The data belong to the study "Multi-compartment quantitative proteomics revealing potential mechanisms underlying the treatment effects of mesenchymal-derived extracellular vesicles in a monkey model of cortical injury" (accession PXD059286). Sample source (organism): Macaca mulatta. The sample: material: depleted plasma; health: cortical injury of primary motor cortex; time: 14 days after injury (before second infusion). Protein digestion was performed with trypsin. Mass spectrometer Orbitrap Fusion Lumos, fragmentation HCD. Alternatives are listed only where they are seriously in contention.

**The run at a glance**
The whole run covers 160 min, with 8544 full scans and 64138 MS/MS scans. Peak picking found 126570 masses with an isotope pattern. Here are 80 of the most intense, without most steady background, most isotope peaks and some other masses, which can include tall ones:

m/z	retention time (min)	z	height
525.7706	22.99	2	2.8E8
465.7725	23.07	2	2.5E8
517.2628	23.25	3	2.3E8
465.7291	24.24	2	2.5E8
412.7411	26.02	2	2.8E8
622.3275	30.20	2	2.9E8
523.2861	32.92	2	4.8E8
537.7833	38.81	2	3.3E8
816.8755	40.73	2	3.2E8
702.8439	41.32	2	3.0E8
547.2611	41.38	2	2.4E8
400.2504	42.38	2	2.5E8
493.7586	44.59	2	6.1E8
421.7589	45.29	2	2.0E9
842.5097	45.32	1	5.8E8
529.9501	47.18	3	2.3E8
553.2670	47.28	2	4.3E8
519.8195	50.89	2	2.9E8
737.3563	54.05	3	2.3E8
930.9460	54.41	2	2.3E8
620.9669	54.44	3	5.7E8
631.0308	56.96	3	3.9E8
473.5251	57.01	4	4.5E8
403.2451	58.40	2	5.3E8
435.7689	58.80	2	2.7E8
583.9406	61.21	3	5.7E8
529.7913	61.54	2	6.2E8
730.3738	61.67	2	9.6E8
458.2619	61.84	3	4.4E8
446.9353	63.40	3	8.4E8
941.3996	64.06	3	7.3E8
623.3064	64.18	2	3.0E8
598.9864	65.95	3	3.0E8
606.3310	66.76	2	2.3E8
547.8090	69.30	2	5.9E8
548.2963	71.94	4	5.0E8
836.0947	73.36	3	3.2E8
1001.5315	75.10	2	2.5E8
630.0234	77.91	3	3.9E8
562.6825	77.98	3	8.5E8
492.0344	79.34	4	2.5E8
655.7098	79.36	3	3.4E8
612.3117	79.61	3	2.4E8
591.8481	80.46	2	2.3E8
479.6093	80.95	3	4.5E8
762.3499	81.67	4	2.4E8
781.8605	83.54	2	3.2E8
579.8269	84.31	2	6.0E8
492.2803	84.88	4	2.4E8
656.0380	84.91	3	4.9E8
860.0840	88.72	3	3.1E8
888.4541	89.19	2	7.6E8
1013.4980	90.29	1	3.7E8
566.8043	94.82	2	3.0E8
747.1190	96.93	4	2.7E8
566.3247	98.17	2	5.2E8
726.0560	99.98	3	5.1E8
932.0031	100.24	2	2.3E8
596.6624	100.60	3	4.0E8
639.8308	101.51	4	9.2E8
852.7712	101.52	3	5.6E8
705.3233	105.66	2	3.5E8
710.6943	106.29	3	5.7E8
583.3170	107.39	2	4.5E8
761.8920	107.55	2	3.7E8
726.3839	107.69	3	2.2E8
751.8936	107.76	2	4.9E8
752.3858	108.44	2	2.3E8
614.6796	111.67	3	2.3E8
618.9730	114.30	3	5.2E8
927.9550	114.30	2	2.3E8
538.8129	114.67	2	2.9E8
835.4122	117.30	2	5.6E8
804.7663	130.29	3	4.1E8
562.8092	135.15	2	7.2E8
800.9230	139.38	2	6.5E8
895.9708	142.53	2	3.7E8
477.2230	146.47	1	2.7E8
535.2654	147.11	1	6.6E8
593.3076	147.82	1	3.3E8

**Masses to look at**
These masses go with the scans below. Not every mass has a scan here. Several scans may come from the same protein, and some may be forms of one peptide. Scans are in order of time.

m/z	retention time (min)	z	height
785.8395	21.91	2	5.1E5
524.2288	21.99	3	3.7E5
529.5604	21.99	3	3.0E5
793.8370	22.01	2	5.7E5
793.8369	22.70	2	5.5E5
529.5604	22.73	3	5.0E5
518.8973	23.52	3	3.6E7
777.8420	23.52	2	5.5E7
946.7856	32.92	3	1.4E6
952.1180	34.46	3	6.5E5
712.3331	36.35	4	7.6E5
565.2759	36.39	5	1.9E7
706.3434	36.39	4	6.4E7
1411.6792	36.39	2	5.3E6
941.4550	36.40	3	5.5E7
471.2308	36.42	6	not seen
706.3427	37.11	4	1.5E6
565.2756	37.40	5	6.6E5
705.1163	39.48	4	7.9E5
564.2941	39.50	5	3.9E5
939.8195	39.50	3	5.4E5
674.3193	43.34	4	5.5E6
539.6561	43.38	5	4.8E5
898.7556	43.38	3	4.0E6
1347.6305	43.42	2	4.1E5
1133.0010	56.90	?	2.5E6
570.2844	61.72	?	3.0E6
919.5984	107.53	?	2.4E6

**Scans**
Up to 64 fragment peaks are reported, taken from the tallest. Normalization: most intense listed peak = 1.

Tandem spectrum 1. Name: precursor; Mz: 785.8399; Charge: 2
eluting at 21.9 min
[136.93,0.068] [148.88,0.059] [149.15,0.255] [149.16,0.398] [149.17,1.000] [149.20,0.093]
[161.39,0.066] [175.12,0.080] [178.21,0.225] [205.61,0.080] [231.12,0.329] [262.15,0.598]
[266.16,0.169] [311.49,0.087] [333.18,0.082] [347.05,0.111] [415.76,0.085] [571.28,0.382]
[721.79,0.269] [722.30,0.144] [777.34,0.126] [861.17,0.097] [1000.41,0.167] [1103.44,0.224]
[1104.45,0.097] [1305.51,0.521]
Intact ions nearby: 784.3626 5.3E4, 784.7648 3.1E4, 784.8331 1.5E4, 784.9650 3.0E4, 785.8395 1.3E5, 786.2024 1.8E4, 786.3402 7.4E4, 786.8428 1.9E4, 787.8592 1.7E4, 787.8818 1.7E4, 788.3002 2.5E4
Matched peaks:
- 175.12: y1 +R
- 262.15: y2 +S
- 571.28: y5 +PPD
- 1103.44: y9
- 1305.51: y10 +W(ox)
- 721.79: y11(2+) +H
- 266.16: b2 +KH
- 1000.41: b7
Candidate sequences:
  KHW(ox)NEC(cam)EPPDSR (90%)

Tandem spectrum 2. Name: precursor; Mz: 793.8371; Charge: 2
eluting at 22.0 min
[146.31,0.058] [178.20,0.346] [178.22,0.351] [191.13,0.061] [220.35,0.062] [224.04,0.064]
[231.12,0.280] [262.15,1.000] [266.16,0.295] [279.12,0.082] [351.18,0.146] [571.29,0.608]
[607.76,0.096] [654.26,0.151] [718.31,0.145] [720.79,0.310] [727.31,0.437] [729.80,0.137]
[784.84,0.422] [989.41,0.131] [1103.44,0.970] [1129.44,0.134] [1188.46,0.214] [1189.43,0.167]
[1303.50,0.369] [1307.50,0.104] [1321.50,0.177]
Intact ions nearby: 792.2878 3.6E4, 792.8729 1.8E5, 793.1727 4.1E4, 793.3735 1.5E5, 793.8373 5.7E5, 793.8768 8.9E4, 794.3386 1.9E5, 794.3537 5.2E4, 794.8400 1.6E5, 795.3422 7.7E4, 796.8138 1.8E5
Against scan 1, this peptide measures about 15.99 Da heavier. The peaks in common include scan 1's b2, y2, y5 and y9. Moved by the same mass, divided by the ion's charge: that scan's y10 to 1321.50, y11(2+) to 729.80.
Matched peaks:
- 262.15: y2 +SR
- 571.29: y5 +PPD
- 989.41: y8 +EC(cam)E
- 1103.44: y9 +N
- 1321.50: y10 +W(diox)
- 729.80: y11(2+) +H
- 266.16: b2 +KH
- 727.31: b5 +W(diox)NE
- 1303.50: y10-H2O
- 720.79: y11-H2O(2+)
- 1307.50: b10-H2O
- 654.26: b10-H2O(2+)
- 784.84: parent-H2O(2+)
Candidate sequences:
  KHW(diox)NEC(cam)EPPDSR (90%)

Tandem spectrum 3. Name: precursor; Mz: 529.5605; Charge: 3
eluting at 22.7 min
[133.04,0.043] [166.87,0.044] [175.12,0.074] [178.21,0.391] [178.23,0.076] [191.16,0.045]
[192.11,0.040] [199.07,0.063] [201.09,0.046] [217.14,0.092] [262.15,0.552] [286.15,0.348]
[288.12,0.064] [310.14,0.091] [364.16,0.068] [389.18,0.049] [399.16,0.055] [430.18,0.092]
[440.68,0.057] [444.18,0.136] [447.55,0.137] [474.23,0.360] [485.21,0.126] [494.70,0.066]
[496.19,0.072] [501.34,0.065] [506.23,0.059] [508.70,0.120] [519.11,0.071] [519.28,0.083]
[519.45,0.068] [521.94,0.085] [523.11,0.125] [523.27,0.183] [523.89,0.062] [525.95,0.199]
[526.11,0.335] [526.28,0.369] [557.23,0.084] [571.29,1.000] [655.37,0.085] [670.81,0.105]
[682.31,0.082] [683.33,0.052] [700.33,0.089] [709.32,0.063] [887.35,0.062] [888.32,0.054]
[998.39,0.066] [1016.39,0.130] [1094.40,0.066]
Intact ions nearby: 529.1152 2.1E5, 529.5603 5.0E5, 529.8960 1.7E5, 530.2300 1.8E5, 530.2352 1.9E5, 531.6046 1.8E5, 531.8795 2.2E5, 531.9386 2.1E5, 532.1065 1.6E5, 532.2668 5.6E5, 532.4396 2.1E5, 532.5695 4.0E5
Relative to scan 1, the neutral mass is about 15.99 Da heavier. Recurring here: that scan's y1, y2 and y5. Shifted by that mass: scan 1's b7 to 1016.39.
Matched peaks:
- 175.12: y1 +R
- 262.15: y2 +S
- 474.23: y4 +PD
- 571.29: y5 +P
- 286.15: y5(2+)
- 700.33: y6 +E
- 364.16: b5(2+)
- 887.35: b6 +C(cam)
- 444.18: b6(2+)
- 1016.39: b7 +E
- 508.70: b7(2+)
- 557.23: b8(2+) +P
- 682.31: y6-H2O
- 310.14: int. PPD
- 133.04: Imm-C(cam)
Candidate sequences:
  KHW(diox)NEC(cam)EPPDSR (85%)

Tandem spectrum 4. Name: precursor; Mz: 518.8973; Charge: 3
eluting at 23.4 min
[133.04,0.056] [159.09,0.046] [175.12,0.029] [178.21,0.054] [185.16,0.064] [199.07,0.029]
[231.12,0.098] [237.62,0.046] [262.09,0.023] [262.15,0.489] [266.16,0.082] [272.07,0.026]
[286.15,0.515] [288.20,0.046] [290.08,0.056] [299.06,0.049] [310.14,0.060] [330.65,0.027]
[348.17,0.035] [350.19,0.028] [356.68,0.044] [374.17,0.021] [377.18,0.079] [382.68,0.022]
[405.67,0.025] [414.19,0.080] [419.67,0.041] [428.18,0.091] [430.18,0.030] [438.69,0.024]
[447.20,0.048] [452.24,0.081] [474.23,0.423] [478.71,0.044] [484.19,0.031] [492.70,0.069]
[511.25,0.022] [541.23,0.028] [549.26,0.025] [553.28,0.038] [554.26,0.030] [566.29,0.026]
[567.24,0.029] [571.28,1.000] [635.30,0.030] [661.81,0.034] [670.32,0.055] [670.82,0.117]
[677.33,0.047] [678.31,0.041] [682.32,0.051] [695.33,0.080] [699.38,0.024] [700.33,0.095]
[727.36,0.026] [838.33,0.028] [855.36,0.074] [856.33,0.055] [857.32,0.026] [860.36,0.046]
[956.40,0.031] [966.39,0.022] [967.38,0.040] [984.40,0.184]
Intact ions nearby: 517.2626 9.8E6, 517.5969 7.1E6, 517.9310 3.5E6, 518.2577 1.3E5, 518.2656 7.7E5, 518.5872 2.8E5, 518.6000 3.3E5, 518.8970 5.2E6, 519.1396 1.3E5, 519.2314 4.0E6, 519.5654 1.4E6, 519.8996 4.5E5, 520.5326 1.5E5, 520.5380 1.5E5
Against scan 1, this peptide measures about 16.00 Da lighter. The peaks in common include that scan's b2, y1, y2 and y5. Shifted by that mass: scan 1's b7 to 984.40.
Matched peaks:
- 175.12: y1 +R
- 262.15: y2 +S
- 377.18: y3 +D
- 474.23: y4 +P
- 237.62: y4(2+)
- 571.28: y5 +P
- 286.15: y5(2+)
- 700.33: y6 +E
- 860.36: y7 +C(cam)
- 266.16: b2 +KH
- 452.24: b3 +W
- 566.29: b4 +N
- 695.33: b5 +E
- 348.17: b5(2+)
- 855.36: b6 +C(cam)
- 428.18: b6(2+)
- 984.40: b7 +E
- 492.70: b7(2+)
- 541.23: b8(2+) +P
- 553.28: y5-H2O
- 554.26: y5-NH3
- 682.32: y6-H2O
- 549.26: b4-NH3
- 838.33: b6-NH3
- 419.67: b6-NH3(2+)
- 966.39: b7-H2O
- 967.38: b7-NH3
- 484.19: b7-NH3(2+)
- 956.40: a7
- 262.09: int. EC(cam)-CO
- 272.07: int. EC(cam)-H2O
- 290.08: int. EC(cam)
- 310.14: int. PPD
- 430.18: int. WNE
- 133.04: Imm-C(cam)
- 159.09: Imm-W
Candidate sequences:
  KHWNEC(cam)EPPDSR (99%)

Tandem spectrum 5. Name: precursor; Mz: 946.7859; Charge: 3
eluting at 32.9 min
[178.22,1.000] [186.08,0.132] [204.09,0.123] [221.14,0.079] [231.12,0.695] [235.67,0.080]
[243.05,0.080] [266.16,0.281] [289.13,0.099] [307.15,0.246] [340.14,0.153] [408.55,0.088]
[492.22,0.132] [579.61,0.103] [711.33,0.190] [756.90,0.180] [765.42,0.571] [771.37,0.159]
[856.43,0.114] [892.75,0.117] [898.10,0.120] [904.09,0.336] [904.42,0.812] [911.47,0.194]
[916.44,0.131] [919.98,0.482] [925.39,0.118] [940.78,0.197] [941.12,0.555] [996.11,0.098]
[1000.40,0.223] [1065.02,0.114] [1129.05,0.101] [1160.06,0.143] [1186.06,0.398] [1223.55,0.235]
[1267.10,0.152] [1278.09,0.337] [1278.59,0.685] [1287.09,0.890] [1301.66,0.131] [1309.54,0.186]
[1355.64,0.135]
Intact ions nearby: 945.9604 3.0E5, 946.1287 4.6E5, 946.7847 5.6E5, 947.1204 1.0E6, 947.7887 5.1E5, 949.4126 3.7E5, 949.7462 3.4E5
Matched peaks:
- 307.15: y2 +C(cam)K
- 492.22: y4 +GQ
- 765.42: y13(2+)
- 919.98: y16(2+) +PPD
- 1129.05: y19(2+) +EC(cam)E
- 1186.06: y20(2+) +N
- 1287.09: y21(2+) +W(ox)
- 1355.64: y22(2+) +H
- 904.09: y22(3+)
- 266.16: b2 +KH
- 711.33: b5 +W(ox)NE
- 1000.40: b7 +C(cam)E
- 1309.54: b10 +PPD
- 289.13: y2-H2O
- 756.90: y13-NH3(2+)
- 911.47: y16-NH3(2+)
- 1278.09: y21-H2O(2+)
- 1278.59: y21-NH3(2+)
- 940.78: parent-H2O(3+)
- 941.12: parent-NH3(3+)
- 340.14: int. HW(ox)
- 904.42: y22(3+) 13C
Candidate sequences:
  KHW(ox)NEC(cam)EPPDSRRPSEIVIGQC(cam)K (40%)

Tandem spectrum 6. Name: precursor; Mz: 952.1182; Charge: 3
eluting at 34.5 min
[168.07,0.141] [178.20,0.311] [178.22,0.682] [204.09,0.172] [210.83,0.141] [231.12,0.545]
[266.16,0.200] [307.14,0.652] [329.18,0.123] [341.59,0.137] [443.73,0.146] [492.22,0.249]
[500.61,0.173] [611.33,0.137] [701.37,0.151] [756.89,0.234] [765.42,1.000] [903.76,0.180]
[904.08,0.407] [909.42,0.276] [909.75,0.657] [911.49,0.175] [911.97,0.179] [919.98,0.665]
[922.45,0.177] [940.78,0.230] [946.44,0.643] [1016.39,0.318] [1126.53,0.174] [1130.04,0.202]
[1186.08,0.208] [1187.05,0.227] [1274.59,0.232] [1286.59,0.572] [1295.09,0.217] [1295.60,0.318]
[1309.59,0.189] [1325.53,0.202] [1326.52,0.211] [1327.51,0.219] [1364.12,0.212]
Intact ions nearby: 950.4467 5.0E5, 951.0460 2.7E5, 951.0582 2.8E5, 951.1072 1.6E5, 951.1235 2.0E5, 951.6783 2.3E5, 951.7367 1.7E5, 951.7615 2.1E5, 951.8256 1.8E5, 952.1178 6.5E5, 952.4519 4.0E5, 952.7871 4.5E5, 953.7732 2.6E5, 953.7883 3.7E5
Matched peaks:
- 307.14: y2 +C(cam)K
- 492.22: y4 +GQ
- 765.42: y13(2+)
- 919.98: y16(2+) +PPD
- 1186.08: y20(2+)
- 1295.09: y21(2+) +W(diox)
- 909.42: y22(3+) +H
- 266.16: b2 +KH
- 1016.39: b7
- 1325.53: b10 +PPD
- 1274.59: b21(2+)
- 756.89: y13-NH3(2+)
- 1286.59: y21-NH3(2+)
- 946.44: parent-NH3(3+)
- 909.75: y22(3+) 13C
Candidate sequences:
  KHW(diox)NEC(cam)EPPDSRRPSEIVIGQC(cam)K (40%)

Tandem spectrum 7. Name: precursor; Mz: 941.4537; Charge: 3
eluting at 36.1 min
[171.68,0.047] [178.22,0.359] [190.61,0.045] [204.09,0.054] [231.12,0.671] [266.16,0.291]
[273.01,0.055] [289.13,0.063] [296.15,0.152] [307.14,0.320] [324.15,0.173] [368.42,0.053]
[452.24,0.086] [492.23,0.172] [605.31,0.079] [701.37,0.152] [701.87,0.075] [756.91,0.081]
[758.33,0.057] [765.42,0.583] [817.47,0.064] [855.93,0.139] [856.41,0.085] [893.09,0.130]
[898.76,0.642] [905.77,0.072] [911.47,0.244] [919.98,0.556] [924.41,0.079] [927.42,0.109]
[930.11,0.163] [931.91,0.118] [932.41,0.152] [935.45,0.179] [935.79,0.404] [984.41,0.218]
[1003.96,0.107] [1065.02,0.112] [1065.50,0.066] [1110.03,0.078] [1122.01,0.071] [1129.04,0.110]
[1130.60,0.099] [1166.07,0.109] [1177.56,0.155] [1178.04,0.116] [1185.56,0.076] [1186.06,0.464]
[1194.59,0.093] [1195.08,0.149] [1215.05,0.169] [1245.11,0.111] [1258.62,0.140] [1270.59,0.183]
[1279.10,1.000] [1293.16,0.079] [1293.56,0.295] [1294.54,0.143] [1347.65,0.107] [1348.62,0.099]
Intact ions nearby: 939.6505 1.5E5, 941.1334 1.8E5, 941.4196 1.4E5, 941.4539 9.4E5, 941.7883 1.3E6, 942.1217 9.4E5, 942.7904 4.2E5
Against scan 4, the neutral mass is about 1267.67 Da heavier. Recurring here: scan 4's b2, b3 and b7. Shifted by that mass, divided by the ion's charge: scan 4's y5(2+) to 919.98 (y16(2+) here).
Matched peaks:
- 307.14: y2 +C(cam)K
- 492.23: y4 +GQ
- 605.31: y5 +I
- 817.47: y7 +IV
- 1130.60: y10 +PSE
- 765.42: y13(2+) +SRR
- 919.98: y16(2+) +PPD
- 1129.04: y19(2+) +EC(cam)E
- 1186.06: y20(2+) +N
- 1279.10: y21(2+) +W
- 1347.65: y22(2+) +H
- 898.76: y22(3+)
- 266.16: b2 +KH
- 452.24: b3 +W
- 984.41: b7
- 1293.56: b10 +PPD
- 1166.07: b19(2+)
- 1194.59: b20(2+) +G
- 1258.62: b21(2+) +Q
- 756.91: y13-NH3(2+)
- 911.47: y16-NH3(2+)
- 1177.56: y20-NH3(2+)
- 1270.59: y21-NH3(2+)
- 1185.56: b20-H2O(2+)
- 935.45: parent-H2O(3+)
- 935.79: parent-NH3(3+)
- 296.15: int. HW-CO
- 324.15: int. HW
- 1195.08: b20(2+) 13C
Candidate sequences:
  KHWNEC(cam)EPPDSRRPSEIVIGQC(cam)K (99%)

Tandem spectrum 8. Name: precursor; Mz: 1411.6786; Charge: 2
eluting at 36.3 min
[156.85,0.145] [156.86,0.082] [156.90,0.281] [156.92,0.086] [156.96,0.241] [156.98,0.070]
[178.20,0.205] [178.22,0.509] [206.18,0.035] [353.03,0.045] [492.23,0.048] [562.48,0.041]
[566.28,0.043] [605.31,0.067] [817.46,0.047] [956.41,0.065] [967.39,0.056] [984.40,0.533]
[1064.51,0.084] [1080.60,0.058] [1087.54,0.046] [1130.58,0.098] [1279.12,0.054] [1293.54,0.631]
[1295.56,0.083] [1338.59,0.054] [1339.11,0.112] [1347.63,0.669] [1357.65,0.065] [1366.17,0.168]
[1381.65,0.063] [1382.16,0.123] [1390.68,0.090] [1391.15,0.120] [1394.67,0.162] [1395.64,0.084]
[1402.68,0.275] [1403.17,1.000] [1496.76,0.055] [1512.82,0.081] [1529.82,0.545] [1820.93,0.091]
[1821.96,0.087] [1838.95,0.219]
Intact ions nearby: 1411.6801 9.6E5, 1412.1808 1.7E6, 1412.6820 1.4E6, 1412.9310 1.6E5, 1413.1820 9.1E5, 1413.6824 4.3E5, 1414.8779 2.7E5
Same neutral mass as scan 7, in a different charge state and at about the same time. The peaks in common include that scan's b7, b10, y4, y5, y7, y10, y21(2+) and y22(2+).
Matched peaks:
- 492.23: y4
- 605.31: y5 +I
- 817.46: y7 +IV
- 1130.58: y10 +PSE
- 1529.82: y13 +SRR
- 1838.95: y16 +PPD
- 1064.51: y18(2+) +C(cam)E
- 1279.12: y21(2+) +WNE
- 1347.63: y22(2+) +H
- 566.28: b4
- 984.40: b7 +EC(cam)E
- 1293.54: b10 +PPD
- 1512.82: y13-NH3
- 1820.93: y16-H2O
- 1339.11: y22-NH3(2+)
- 967.39: b7-NH3
- 956.41: a7
- 1402.68: parent-H2O(2+)
- 1403.17: parent-NH3(2+)
Candidate sequences:
  KHWNEC(cam)EPPDSRRPSEIVIGQC(cam)K (90%)

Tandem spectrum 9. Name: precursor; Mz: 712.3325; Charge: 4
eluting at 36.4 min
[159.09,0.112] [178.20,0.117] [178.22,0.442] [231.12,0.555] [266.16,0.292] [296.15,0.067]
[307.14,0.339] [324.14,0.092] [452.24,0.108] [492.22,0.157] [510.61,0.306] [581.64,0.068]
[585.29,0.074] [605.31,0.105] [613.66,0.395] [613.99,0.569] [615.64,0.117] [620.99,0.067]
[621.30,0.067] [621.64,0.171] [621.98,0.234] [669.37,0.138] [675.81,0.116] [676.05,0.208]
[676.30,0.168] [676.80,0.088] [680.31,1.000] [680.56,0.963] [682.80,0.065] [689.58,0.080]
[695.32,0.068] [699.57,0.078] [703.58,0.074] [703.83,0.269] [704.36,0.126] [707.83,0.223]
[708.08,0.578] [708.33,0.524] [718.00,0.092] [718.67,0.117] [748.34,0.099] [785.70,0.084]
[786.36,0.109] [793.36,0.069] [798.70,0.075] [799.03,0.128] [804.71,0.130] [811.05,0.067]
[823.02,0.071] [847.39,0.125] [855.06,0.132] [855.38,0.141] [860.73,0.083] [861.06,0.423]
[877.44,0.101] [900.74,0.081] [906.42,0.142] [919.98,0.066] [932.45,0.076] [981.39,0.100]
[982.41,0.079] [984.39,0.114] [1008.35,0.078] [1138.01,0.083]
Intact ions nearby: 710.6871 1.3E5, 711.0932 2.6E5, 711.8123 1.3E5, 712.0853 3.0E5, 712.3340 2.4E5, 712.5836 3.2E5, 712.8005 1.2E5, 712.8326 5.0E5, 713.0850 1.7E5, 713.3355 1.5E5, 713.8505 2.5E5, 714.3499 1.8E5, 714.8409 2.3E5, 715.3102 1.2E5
Matched peaks:
- 307.14: y2 +C(cam)K
- 492.22: y4 +GQ
- 605.31: y5 +I
- 510.61: y13(3+)
- 919.98: y16(2+) +PPD
- 613.66: y16(3+)
- 718.00: y18(3+) +C(cam)E(al)
- 799.03: y20(3+) +NE
- 861.06: y21(3+) +W
- 680.31: y22(4+) +H
- 266.16: b2 +KH
- 452.24: b3 +W
- 695.32: b5 +NE
- 1008.35: b7 +C(cam)E(al)
- 785.70: b19(3+)
- 804.71: b20(3+) +G
- 847.39: b21(3+) +Q
- 900.74: b22(3+) +C(cam)
- 707.83: parent-H2O(4+)
- 708.08: parent-NH3(4+)
- 159.09: Imm-W
- 613.99: y16(3+) 13C
- 680.56: y22(4+) 13C
- 708.33: parent-NH3(4+) 13C
Candidate sequences:
  KHWNEC(cam)EPPDSRRPSEIVIGQC(cam)K + an aluminium ion in place of three protons (+23.958 Da) (site open) (40%)

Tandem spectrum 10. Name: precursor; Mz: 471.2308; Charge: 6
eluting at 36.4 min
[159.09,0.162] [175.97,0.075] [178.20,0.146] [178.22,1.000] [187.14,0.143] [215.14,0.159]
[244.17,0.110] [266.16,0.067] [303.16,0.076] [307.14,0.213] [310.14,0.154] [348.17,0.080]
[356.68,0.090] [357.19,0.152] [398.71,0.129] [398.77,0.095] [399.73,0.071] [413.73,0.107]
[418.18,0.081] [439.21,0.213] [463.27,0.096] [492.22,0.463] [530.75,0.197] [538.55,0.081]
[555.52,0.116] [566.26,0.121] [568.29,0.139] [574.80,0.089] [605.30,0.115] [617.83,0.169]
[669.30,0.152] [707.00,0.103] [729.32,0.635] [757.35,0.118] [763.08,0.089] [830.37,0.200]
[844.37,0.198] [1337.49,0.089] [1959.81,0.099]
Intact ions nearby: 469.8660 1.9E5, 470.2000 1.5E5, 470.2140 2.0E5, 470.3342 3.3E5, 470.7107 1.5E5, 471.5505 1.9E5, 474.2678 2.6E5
Same neutral mass as scan 7, in a different charge state and at about the same time. Recurring here: scan 7's b2, y2, y4 and y5.
Matched peaks:
- 307.14: y2 +C(cam)K
- 492.22: y4 +GQ
- 605.30: y5 +I
- 303.16: y5(2+)
- 266.16: b2 +KH
- 348.17: b5(2+) +WNE
- 669.30: b16(3+)
- 707.00: b17(3+) +I
- 418.18: y3-NH3
- 310.14: int. PPD
- 159.09: Imm-W
Candidate sequences:
  KHWNEC(cam)EPPDSRRPSEIVIGQC(cam)K (90%)

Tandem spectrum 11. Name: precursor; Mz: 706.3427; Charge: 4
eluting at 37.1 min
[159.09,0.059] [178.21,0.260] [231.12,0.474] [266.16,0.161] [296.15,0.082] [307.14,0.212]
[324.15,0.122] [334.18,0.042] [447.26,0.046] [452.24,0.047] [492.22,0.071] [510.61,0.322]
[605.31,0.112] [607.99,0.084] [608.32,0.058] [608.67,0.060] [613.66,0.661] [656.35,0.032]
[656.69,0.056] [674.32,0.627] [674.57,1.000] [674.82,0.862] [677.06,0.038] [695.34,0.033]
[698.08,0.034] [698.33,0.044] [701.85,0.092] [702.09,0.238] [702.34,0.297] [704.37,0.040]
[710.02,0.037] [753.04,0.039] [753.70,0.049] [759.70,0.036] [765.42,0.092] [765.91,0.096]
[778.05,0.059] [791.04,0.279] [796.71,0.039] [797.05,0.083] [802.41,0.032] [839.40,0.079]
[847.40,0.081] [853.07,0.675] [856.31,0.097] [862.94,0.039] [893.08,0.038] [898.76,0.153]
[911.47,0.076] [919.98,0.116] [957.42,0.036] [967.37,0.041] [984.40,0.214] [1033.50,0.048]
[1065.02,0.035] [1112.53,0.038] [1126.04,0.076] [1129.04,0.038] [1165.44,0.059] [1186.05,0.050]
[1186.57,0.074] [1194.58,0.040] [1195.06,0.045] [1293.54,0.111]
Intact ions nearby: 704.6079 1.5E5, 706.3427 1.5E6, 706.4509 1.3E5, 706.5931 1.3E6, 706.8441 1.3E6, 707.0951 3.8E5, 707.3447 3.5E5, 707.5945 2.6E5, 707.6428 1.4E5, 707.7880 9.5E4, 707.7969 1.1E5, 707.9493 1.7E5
The same neutral mass as scan 10, at another charge. Recurring here: that scan's b2, y2, y4 and y5.
Matched peaks:
- 307.14: y2 +C(cam)K
- 492.22: y4 +GQ
- 605.31: y5 +I
- 704.37: y6 +V
- 765.42: y13(2+)
- 510.61: y13(3+)
- 919.98: y16(2+) +PPD
- 613.66: y16(3+)
- 710.02: y18(3+) +C(cam)E
- 1129.04: y19(2+) +E
- 1186.05: y20(2+) +N
- 791.04: y20(3+)
- 853.07: y21(3+) +W
- 898.76: y22(3+) +H
- 674.32: y22(4+)
- 266.16: b2 +KH
- 452.24: b3 +W
- 984.40: b7
- 1293.54: b10 +PPD
- 1194.58: b20(2+)
- 839.40: b21(3+) +Q
- 862.94: y15-NH3(2+)
- 911.47: y16-NH3(2+)
- 967.37: b7-NH3
- 701.85: parent-H2O(4+)
- 702.09: parent-NH3(4+)
- 296.15: int. HW-CO
- 324.15: int. HW
- 159.09: Imm-W
- 674.57: y22(4+) 13C
- 674.82: y22(4+) 13C2
- 702.34: parent-NH3(4+) 13C
- 765.91: y13(2+) 13C
Candidate sequences:
  KHWNEC(cam)EPPDSRRPSEIVIGQC(cam)K (99%)

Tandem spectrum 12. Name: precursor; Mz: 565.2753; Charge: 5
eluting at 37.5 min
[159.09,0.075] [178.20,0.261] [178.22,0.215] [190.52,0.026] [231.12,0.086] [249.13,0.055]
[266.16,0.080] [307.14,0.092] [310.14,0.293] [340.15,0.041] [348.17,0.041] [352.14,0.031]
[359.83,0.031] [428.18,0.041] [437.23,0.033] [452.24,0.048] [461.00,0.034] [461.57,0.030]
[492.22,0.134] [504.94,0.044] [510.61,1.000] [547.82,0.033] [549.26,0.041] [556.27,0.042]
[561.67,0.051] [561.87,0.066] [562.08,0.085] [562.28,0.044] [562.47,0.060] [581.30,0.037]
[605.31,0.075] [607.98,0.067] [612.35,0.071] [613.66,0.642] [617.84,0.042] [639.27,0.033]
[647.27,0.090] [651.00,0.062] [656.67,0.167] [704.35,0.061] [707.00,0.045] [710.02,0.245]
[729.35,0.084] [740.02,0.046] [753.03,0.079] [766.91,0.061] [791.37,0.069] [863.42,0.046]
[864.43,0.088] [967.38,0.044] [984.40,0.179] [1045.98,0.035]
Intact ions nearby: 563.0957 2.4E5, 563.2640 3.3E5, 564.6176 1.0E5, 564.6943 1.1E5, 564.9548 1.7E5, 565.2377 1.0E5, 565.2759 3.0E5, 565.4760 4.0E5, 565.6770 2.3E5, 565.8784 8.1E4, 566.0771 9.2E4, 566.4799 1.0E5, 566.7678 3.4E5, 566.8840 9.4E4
Same neutral mass as scan 7, in a different charge state. Recurring here: scan 7's b2, b3, b7, y2, y4 and y5.
Matched peaks:
- 307.14: y2 +C(cam)K
- 492.22: y4 +GQ
- 605.31: y5 +I
- 510.61: y13(3+)
- 581.30: y15(3+) +PD
- 613.66: y16(3+) +P
- 656.67: y17(3+) +E
- 710.02: y18(3+) +C(cam)
- 753.03: y19(3+) +E
- 266.16: b2 +KH
- 452.24: b3 +W
- 348.17: b5(2+) +NE
- 428.18: b6(2+) +C(cam)
- 984.40: b7 +E
- 647.27: b10(2+) +PPD
- 707.00: b17(3+)
- 740.02: b18(3+) +V
- 249.13: b2-NH3
- 549.26: b4-NH3
- 967.38: b7-NH3
- 561.67: parent-H2O(5+)
- 561.87: parent-NH3(5+)
- 310.14: int. PPD
- 159.09: Imm-W
- 562.08: parent-NH3(5+) 13C
- 562.28: parent-NH3(5+) 13C2
Candidate sequences:
  KHWNEC(cam)EPPDSRRPSEIVIGQC(cam)K (99%)

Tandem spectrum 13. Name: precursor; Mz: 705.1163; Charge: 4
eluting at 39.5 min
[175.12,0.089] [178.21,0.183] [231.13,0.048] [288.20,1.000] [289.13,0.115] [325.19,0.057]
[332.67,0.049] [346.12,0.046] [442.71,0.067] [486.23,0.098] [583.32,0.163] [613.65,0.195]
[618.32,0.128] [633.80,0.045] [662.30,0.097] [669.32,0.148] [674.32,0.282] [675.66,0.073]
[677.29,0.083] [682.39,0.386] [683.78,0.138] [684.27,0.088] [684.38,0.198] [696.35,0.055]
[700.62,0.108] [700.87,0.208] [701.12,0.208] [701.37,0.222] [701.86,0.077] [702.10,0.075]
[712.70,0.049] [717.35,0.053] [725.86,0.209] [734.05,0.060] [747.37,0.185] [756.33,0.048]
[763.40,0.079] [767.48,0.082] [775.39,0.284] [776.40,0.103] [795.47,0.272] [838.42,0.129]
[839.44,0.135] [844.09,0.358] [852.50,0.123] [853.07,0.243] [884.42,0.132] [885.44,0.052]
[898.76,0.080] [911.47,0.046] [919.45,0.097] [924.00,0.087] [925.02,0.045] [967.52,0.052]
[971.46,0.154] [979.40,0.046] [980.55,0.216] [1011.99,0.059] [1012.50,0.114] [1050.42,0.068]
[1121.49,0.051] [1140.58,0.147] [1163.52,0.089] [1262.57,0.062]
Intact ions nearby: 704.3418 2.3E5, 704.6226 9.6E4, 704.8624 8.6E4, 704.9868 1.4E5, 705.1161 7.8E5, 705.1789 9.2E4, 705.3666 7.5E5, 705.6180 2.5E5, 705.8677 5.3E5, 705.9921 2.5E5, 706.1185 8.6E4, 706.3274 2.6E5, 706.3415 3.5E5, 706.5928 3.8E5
Matched peaks:
- 175.12: y1 +R
- 288.20: y2 +L
- 618.32: y5 +SQD
- 747.37: y6 +E
- 884.42: y7 +H
- 442.71: y7(2+)
- 971.46: y8 +S
- 486.23: y8(2+)
- 633.80: y11(2+) +TGH
- 669.32: y12(2+) +A
- 725.86: y13(2+) +I
- 775.39: y14(2+) +V
- 839.44: y15(2+) +K
- 919.45: y16(2+) +C(cam)
- 1011.99: y18(2+) +GQ
- 712.70: y19(3+) +I
- 583.32: b5
- 682.39: b6 +V
- 795.47: b7 +I
- 852.50: b8 +G
- 980.55: b9 +Q
- 1140.58: b10 +C(cam)
- 684.38: b12(2+) +KV
- 924.00: b17(2+)
- 967.52: b18(2+) +S
- 734.05: b20(3+) +HE
- 844.09: b23(3+) +SQD
- 717.35: y13-NH3(2+)
- 767.48: a7
- 700.62: parent-H2O(4+)
- 700.87: parent-NH3(4+)
- 289.13: int. C(cam)K
- 346.12: int. GQC(cam)
- 701.12: parent-NH3(4+) 13C
- 701.37: parent-NH3(4+) 13C2
- 1012.50: y18(2+) 13C
Candidate sequences:
  RPSEIVIGQC(cam)KVIATGHSHESQDLR (99%)

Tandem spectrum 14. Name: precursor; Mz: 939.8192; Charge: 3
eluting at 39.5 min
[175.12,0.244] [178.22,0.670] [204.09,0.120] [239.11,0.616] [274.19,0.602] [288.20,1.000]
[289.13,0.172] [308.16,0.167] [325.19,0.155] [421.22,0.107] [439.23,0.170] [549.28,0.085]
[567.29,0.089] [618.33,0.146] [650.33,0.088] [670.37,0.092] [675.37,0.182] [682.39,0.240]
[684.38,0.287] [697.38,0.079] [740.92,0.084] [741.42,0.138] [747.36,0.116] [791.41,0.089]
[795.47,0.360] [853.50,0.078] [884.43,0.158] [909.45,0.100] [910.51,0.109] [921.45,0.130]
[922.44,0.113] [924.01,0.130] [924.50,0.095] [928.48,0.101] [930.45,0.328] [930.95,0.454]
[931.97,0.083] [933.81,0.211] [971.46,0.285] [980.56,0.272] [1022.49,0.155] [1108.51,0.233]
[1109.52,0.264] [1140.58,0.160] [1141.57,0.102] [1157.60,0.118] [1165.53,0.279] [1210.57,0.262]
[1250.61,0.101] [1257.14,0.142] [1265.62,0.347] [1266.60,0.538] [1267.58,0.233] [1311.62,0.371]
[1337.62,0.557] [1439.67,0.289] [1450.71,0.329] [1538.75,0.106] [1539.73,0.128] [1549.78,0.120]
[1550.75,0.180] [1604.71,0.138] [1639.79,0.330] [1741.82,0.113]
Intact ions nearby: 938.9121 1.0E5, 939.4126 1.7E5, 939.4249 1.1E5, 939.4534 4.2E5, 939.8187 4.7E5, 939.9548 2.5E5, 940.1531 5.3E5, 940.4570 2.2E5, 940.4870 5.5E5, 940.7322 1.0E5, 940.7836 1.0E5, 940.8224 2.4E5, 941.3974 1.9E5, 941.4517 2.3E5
The same neutral mass as scan 13, at another charge and at about the same time. Recurring here: scan 13's b12(2+), b17(2+), y1, y2, y5, y6, y7 and y8.
Matched peaks:
- 175.12: y1 +R
- 288.20: y2 +L
- 618.33: y5 +SQD
- 747.36: y6 +E
- 884.43: y7 +H
- 971.46: y8 +S
- 1108.51: y9 +H
- 1165.53: y10 +G
- 1337.62: y12 +AT
- 1450.71: y13 +I
- 1549.78: y14 +V
- 682.39: b6
- 795.47: b7 +I
- 980.56: b9 +GQ
- 1140.58: b10 +C(cam)
- 684.38: b12(2+) +KV
- 740.92: b13(2+) +I
- 924.01: b17(2+)
- 1265.62: b23(2+)
- 675.37: b12-H2O(2+)
- 933.81: parent-H2O(3+)
- 289.13: int. C(cam)K
- 741.42: b13(2+) 13C
- 1109.52: y9 13C
Candidate sequences:
  RPSEIVIGQC(cam)KVIATGHSHESQDLR (99%)

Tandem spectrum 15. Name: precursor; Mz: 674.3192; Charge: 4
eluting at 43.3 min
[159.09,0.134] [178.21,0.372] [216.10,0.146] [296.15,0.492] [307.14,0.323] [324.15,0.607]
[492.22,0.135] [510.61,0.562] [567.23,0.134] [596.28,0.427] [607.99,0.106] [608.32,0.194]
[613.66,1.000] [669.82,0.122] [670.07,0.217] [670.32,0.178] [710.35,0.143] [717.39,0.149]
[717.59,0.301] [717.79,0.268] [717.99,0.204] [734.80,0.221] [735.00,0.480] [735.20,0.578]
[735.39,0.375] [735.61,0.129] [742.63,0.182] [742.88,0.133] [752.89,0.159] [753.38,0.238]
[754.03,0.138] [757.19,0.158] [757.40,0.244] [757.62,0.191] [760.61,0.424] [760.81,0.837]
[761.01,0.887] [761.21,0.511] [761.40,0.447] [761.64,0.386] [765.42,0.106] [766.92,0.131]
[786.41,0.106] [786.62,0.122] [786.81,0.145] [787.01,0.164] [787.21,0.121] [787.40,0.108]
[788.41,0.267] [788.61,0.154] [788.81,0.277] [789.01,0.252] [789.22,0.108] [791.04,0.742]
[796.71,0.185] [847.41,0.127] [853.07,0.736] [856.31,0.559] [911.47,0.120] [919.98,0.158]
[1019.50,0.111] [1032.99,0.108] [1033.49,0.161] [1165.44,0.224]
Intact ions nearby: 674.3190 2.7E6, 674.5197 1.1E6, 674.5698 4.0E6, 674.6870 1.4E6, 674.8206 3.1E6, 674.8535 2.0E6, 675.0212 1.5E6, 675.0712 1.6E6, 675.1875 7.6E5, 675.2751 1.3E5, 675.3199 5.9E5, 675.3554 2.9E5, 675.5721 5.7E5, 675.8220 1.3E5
Against scan 7, this peptide measures about 128.09 Da lighter. Recurring here: that scan's y2, y4, y13(2+) and y16(2+). Shifted by that mass: scan 7's b3 to 324.15 (b2 here), b7 to 856.31 (b6 here), b10 to 1165.44 (b9 here).
Matched peaks:
- 307.14: y2 +C(cam)K
- 492.22: y4 +GQ
- 765.42: y13(2+)
- 510.61: y13(3+)
- 919.98: y16(2+) +PPD
- 613.66: y16(3+)
- 791.04: y20(3+)
- 853.07: y21(3+) +W
- 324.15: b2 +HW
- 567.23: b4 +NE
- 856.31: b6 +C(cam)E
- 1165.44: b9 +PPD
- 754.03: b19(3+)
- 796.71: b20(3+) +Q
- 911.47: y16-NH3(2+)
- 296.15: a2
- 669.82: parent-H2O(4+)
- 670.07: parent-NH3(4+)
- 159.09: Imm-W
- 670.32: parent-NH3(4+) 13C
Candidate sequences:
  HWNEC(cam)EPPDSRRPSEIVIGQC(cam)K (90%)

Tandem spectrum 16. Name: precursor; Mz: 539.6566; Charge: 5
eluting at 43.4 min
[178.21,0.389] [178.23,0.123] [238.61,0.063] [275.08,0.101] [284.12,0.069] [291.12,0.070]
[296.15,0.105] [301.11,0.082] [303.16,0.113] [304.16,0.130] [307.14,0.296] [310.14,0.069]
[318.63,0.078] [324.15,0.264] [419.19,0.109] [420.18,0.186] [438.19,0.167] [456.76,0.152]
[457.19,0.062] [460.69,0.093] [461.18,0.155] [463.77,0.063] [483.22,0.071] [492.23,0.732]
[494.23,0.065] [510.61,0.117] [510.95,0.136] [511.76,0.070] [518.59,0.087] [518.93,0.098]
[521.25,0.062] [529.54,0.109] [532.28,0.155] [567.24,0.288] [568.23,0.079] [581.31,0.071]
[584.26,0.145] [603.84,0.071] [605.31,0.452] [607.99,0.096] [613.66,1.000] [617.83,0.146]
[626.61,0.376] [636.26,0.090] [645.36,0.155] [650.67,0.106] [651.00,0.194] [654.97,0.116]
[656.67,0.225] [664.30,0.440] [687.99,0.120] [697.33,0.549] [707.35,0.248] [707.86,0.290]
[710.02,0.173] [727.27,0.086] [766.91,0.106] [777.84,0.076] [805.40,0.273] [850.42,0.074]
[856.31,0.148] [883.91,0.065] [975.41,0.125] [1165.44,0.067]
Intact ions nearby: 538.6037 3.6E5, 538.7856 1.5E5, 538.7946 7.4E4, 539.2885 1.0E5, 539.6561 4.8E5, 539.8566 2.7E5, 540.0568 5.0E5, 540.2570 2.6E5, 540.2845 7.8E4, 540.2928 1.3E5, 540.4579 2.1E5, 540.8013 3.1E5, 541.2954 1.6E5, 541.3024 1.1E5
Same neutral mass as scan 15, in a different charge state and at about the same time. Recurring here: scan 15's b2, b4, b6, b9, y2, y4, y13(3+) and y16(3+).
Matched peaks:
- 307.14: y2 +C(cam)K
- 492.23: y4 +GQ
- 605.31: y5 +I
- 303.16: y5(2+)
- 510.61: y13(3+)
- 581.31: y15(3+) +PD
- 613.66: y16(3+) +P
- 656.67: y17(3+) +E
- 710.02: y18(3+) +C(cam)
- 324.15: b2 +HW
- 438.19: b3 +N
- 567.24: b4 +E
- 284.12: b4(2+)
- 727.27: b5 +C(cam)
- 856.31: b6 +E
- 1165.44: b9 +PPD
- 626.61: b15(3+)
- 664.30: b16(3+) +I
- 697.33: b17(3+) +V
- 420.18: b3-H2O
- 296.15: a2
- 310.14: int. PPD
- 510.95: y13(3+) 13C
Candidate sequences:
  HWNEC(cam)EPPDSRRPSEIVIGQC(cam)K (99%)

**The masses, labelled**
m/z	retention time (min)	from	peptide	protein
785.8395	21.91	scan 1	KHW(ox)NEC(cam)EPPDSR	Histidine-rich glycoprotein (G7MJ28)
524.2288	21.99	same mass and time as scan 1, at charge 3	KHW(ox)NEC(cam)EPPDSR	Histidine-rich glycoprotein (G7MJ28)
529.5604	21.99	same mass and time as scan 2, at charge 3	KHW(diox)NEC(cam)EPPDSR	Histidine-rich glycoprotein (G7MJ28)
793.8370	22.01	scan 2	KHW(diox)NEC(cam)EPPDSR	Histidine-rich glycoprotein (G7MJ28)
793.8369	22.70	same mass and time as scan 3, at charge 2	KHW(diox)NEC(cam)EPPDSR	Histidine-rich glycoprotein (G7MJ28)
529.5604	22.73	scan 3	KHW(diox)NEC(cam)EPPDSR	Histidine-rich glycoprotein (G7MJ28)
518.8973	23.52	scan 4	KHWNEC(cam)EPPDSR	Histidine-rich glycoprotein (G7MJ28)
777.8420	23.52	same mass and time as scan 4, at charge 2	KHWNEC(cam)EPPDSR	Histidine-rich glycoprotein (G7MJ28)
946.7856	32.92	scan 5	KHW(ox)NEC(cam)EPPDSRRPSEIVIGQC(cam)K (only a guess)	Histidine-rich glycoprotein (G7MJ28), if the peptide is right
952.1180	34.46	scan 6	KHW(diox)NEC(cam)EPPDSRRPSEIVIGQC(cam)K (only a guess)	Histidine-rich glycoprotein (G7MJ28), if the peptide is right
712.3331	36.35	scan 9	KHWNEC(cam)EPPDSRRPSEIVIGQC(cam)K plus an aluminium ion in place of three protons (+23.958 Da), site not determined (only a guess)	Histidine-rich glycoprotein (G7MJ28), if the peptide is right
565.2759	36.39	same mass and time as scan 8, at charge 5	KHWNEC(cam)EPPDSRRPSEIVIGQC(cam)K	Histidine-rich glycoprotein (G7MJ28)
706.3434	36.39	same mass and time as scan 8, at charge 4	KHWNEC(cam)EPPDSRRPSEIVIGQC(cam)K	Histidine-rich glycoprotein (G7MJ28)
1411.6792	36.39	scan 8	KHWNEC(cam)EPPDSRRPSEIVIGQC(cam)K	Histidine-rich glycoprotein (G7MJ28)
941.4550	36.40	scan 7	KHWNEC(cam)EPPDSRRPSEIVIGQC(cam)K	Histidine-rich glycoprotein (G7MJ28)
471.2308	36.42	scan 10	KHWNEC(cam)EPPDSRRPSEIVIGQC(cam)K	Histidine-rich glycoprotein (G7MJ28)
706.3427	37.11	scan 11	KHWNEC(cam)EPPDSRRPSEIVIGQC(cam)K	Histidine-rich glycoprotein (G7MJ28)
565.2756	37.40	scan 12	KHWNEC(cam)EPPDSRRPSEIVIGQC(cam)K	Histidine-rich glycoprotein (G7MJ28)
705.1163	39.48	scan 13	RPSEIVIGQC(cam)KVIATGHSHESQDLR	Histidine-rich glycoprotein (G7MJ28)
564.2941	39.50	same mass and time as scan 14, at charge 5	RPSEIVIGQC(cam)KVIATGHSHESQDLR	Histidine-rich glycoprotein (G7MJ28)
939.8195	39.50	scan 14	RPSEIVIGQC(cam)KVIATGHSHESQDLR	Histidine-rich glycoprotein (G7MJ28)
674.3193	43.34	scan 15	HWNEC(cam)EPPDSRRPSEIVIGQC(cam)K	Histidine-rich glycoprotein (G7MJ28)
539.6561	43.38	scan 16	HWNEC(cam)EPPDSRRPSEIVIGQC(cam)K	Histidine-rich glycoprotein (G7MJ28)
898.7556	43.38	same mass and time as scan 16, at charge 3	HWNEC(cam)EPPDSRRPSEIVIGQC(cam)K	Histidine-rich glycoprotein (G7MJ28)
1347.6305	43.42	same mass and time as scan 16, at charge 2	HWNEC(cam)EPPDSRRPSEIVIGQC(cam)K	Histidine-rich glycoprotein (G7MJ28)
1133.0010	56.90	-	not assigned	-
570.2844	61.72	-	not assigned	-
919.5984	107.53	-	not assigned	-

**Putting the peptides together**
- Scans 1, 2, 3, 4, 7, 8, 10, 11, 12, 13, 14, 15 and 16: 4 peptides of Histidine-rich glycoprotein (EGK_11809, G7MJ28). These scans cover residues 84-120 of its 520 residues. Scans 5, 6 and 9 may belong here too.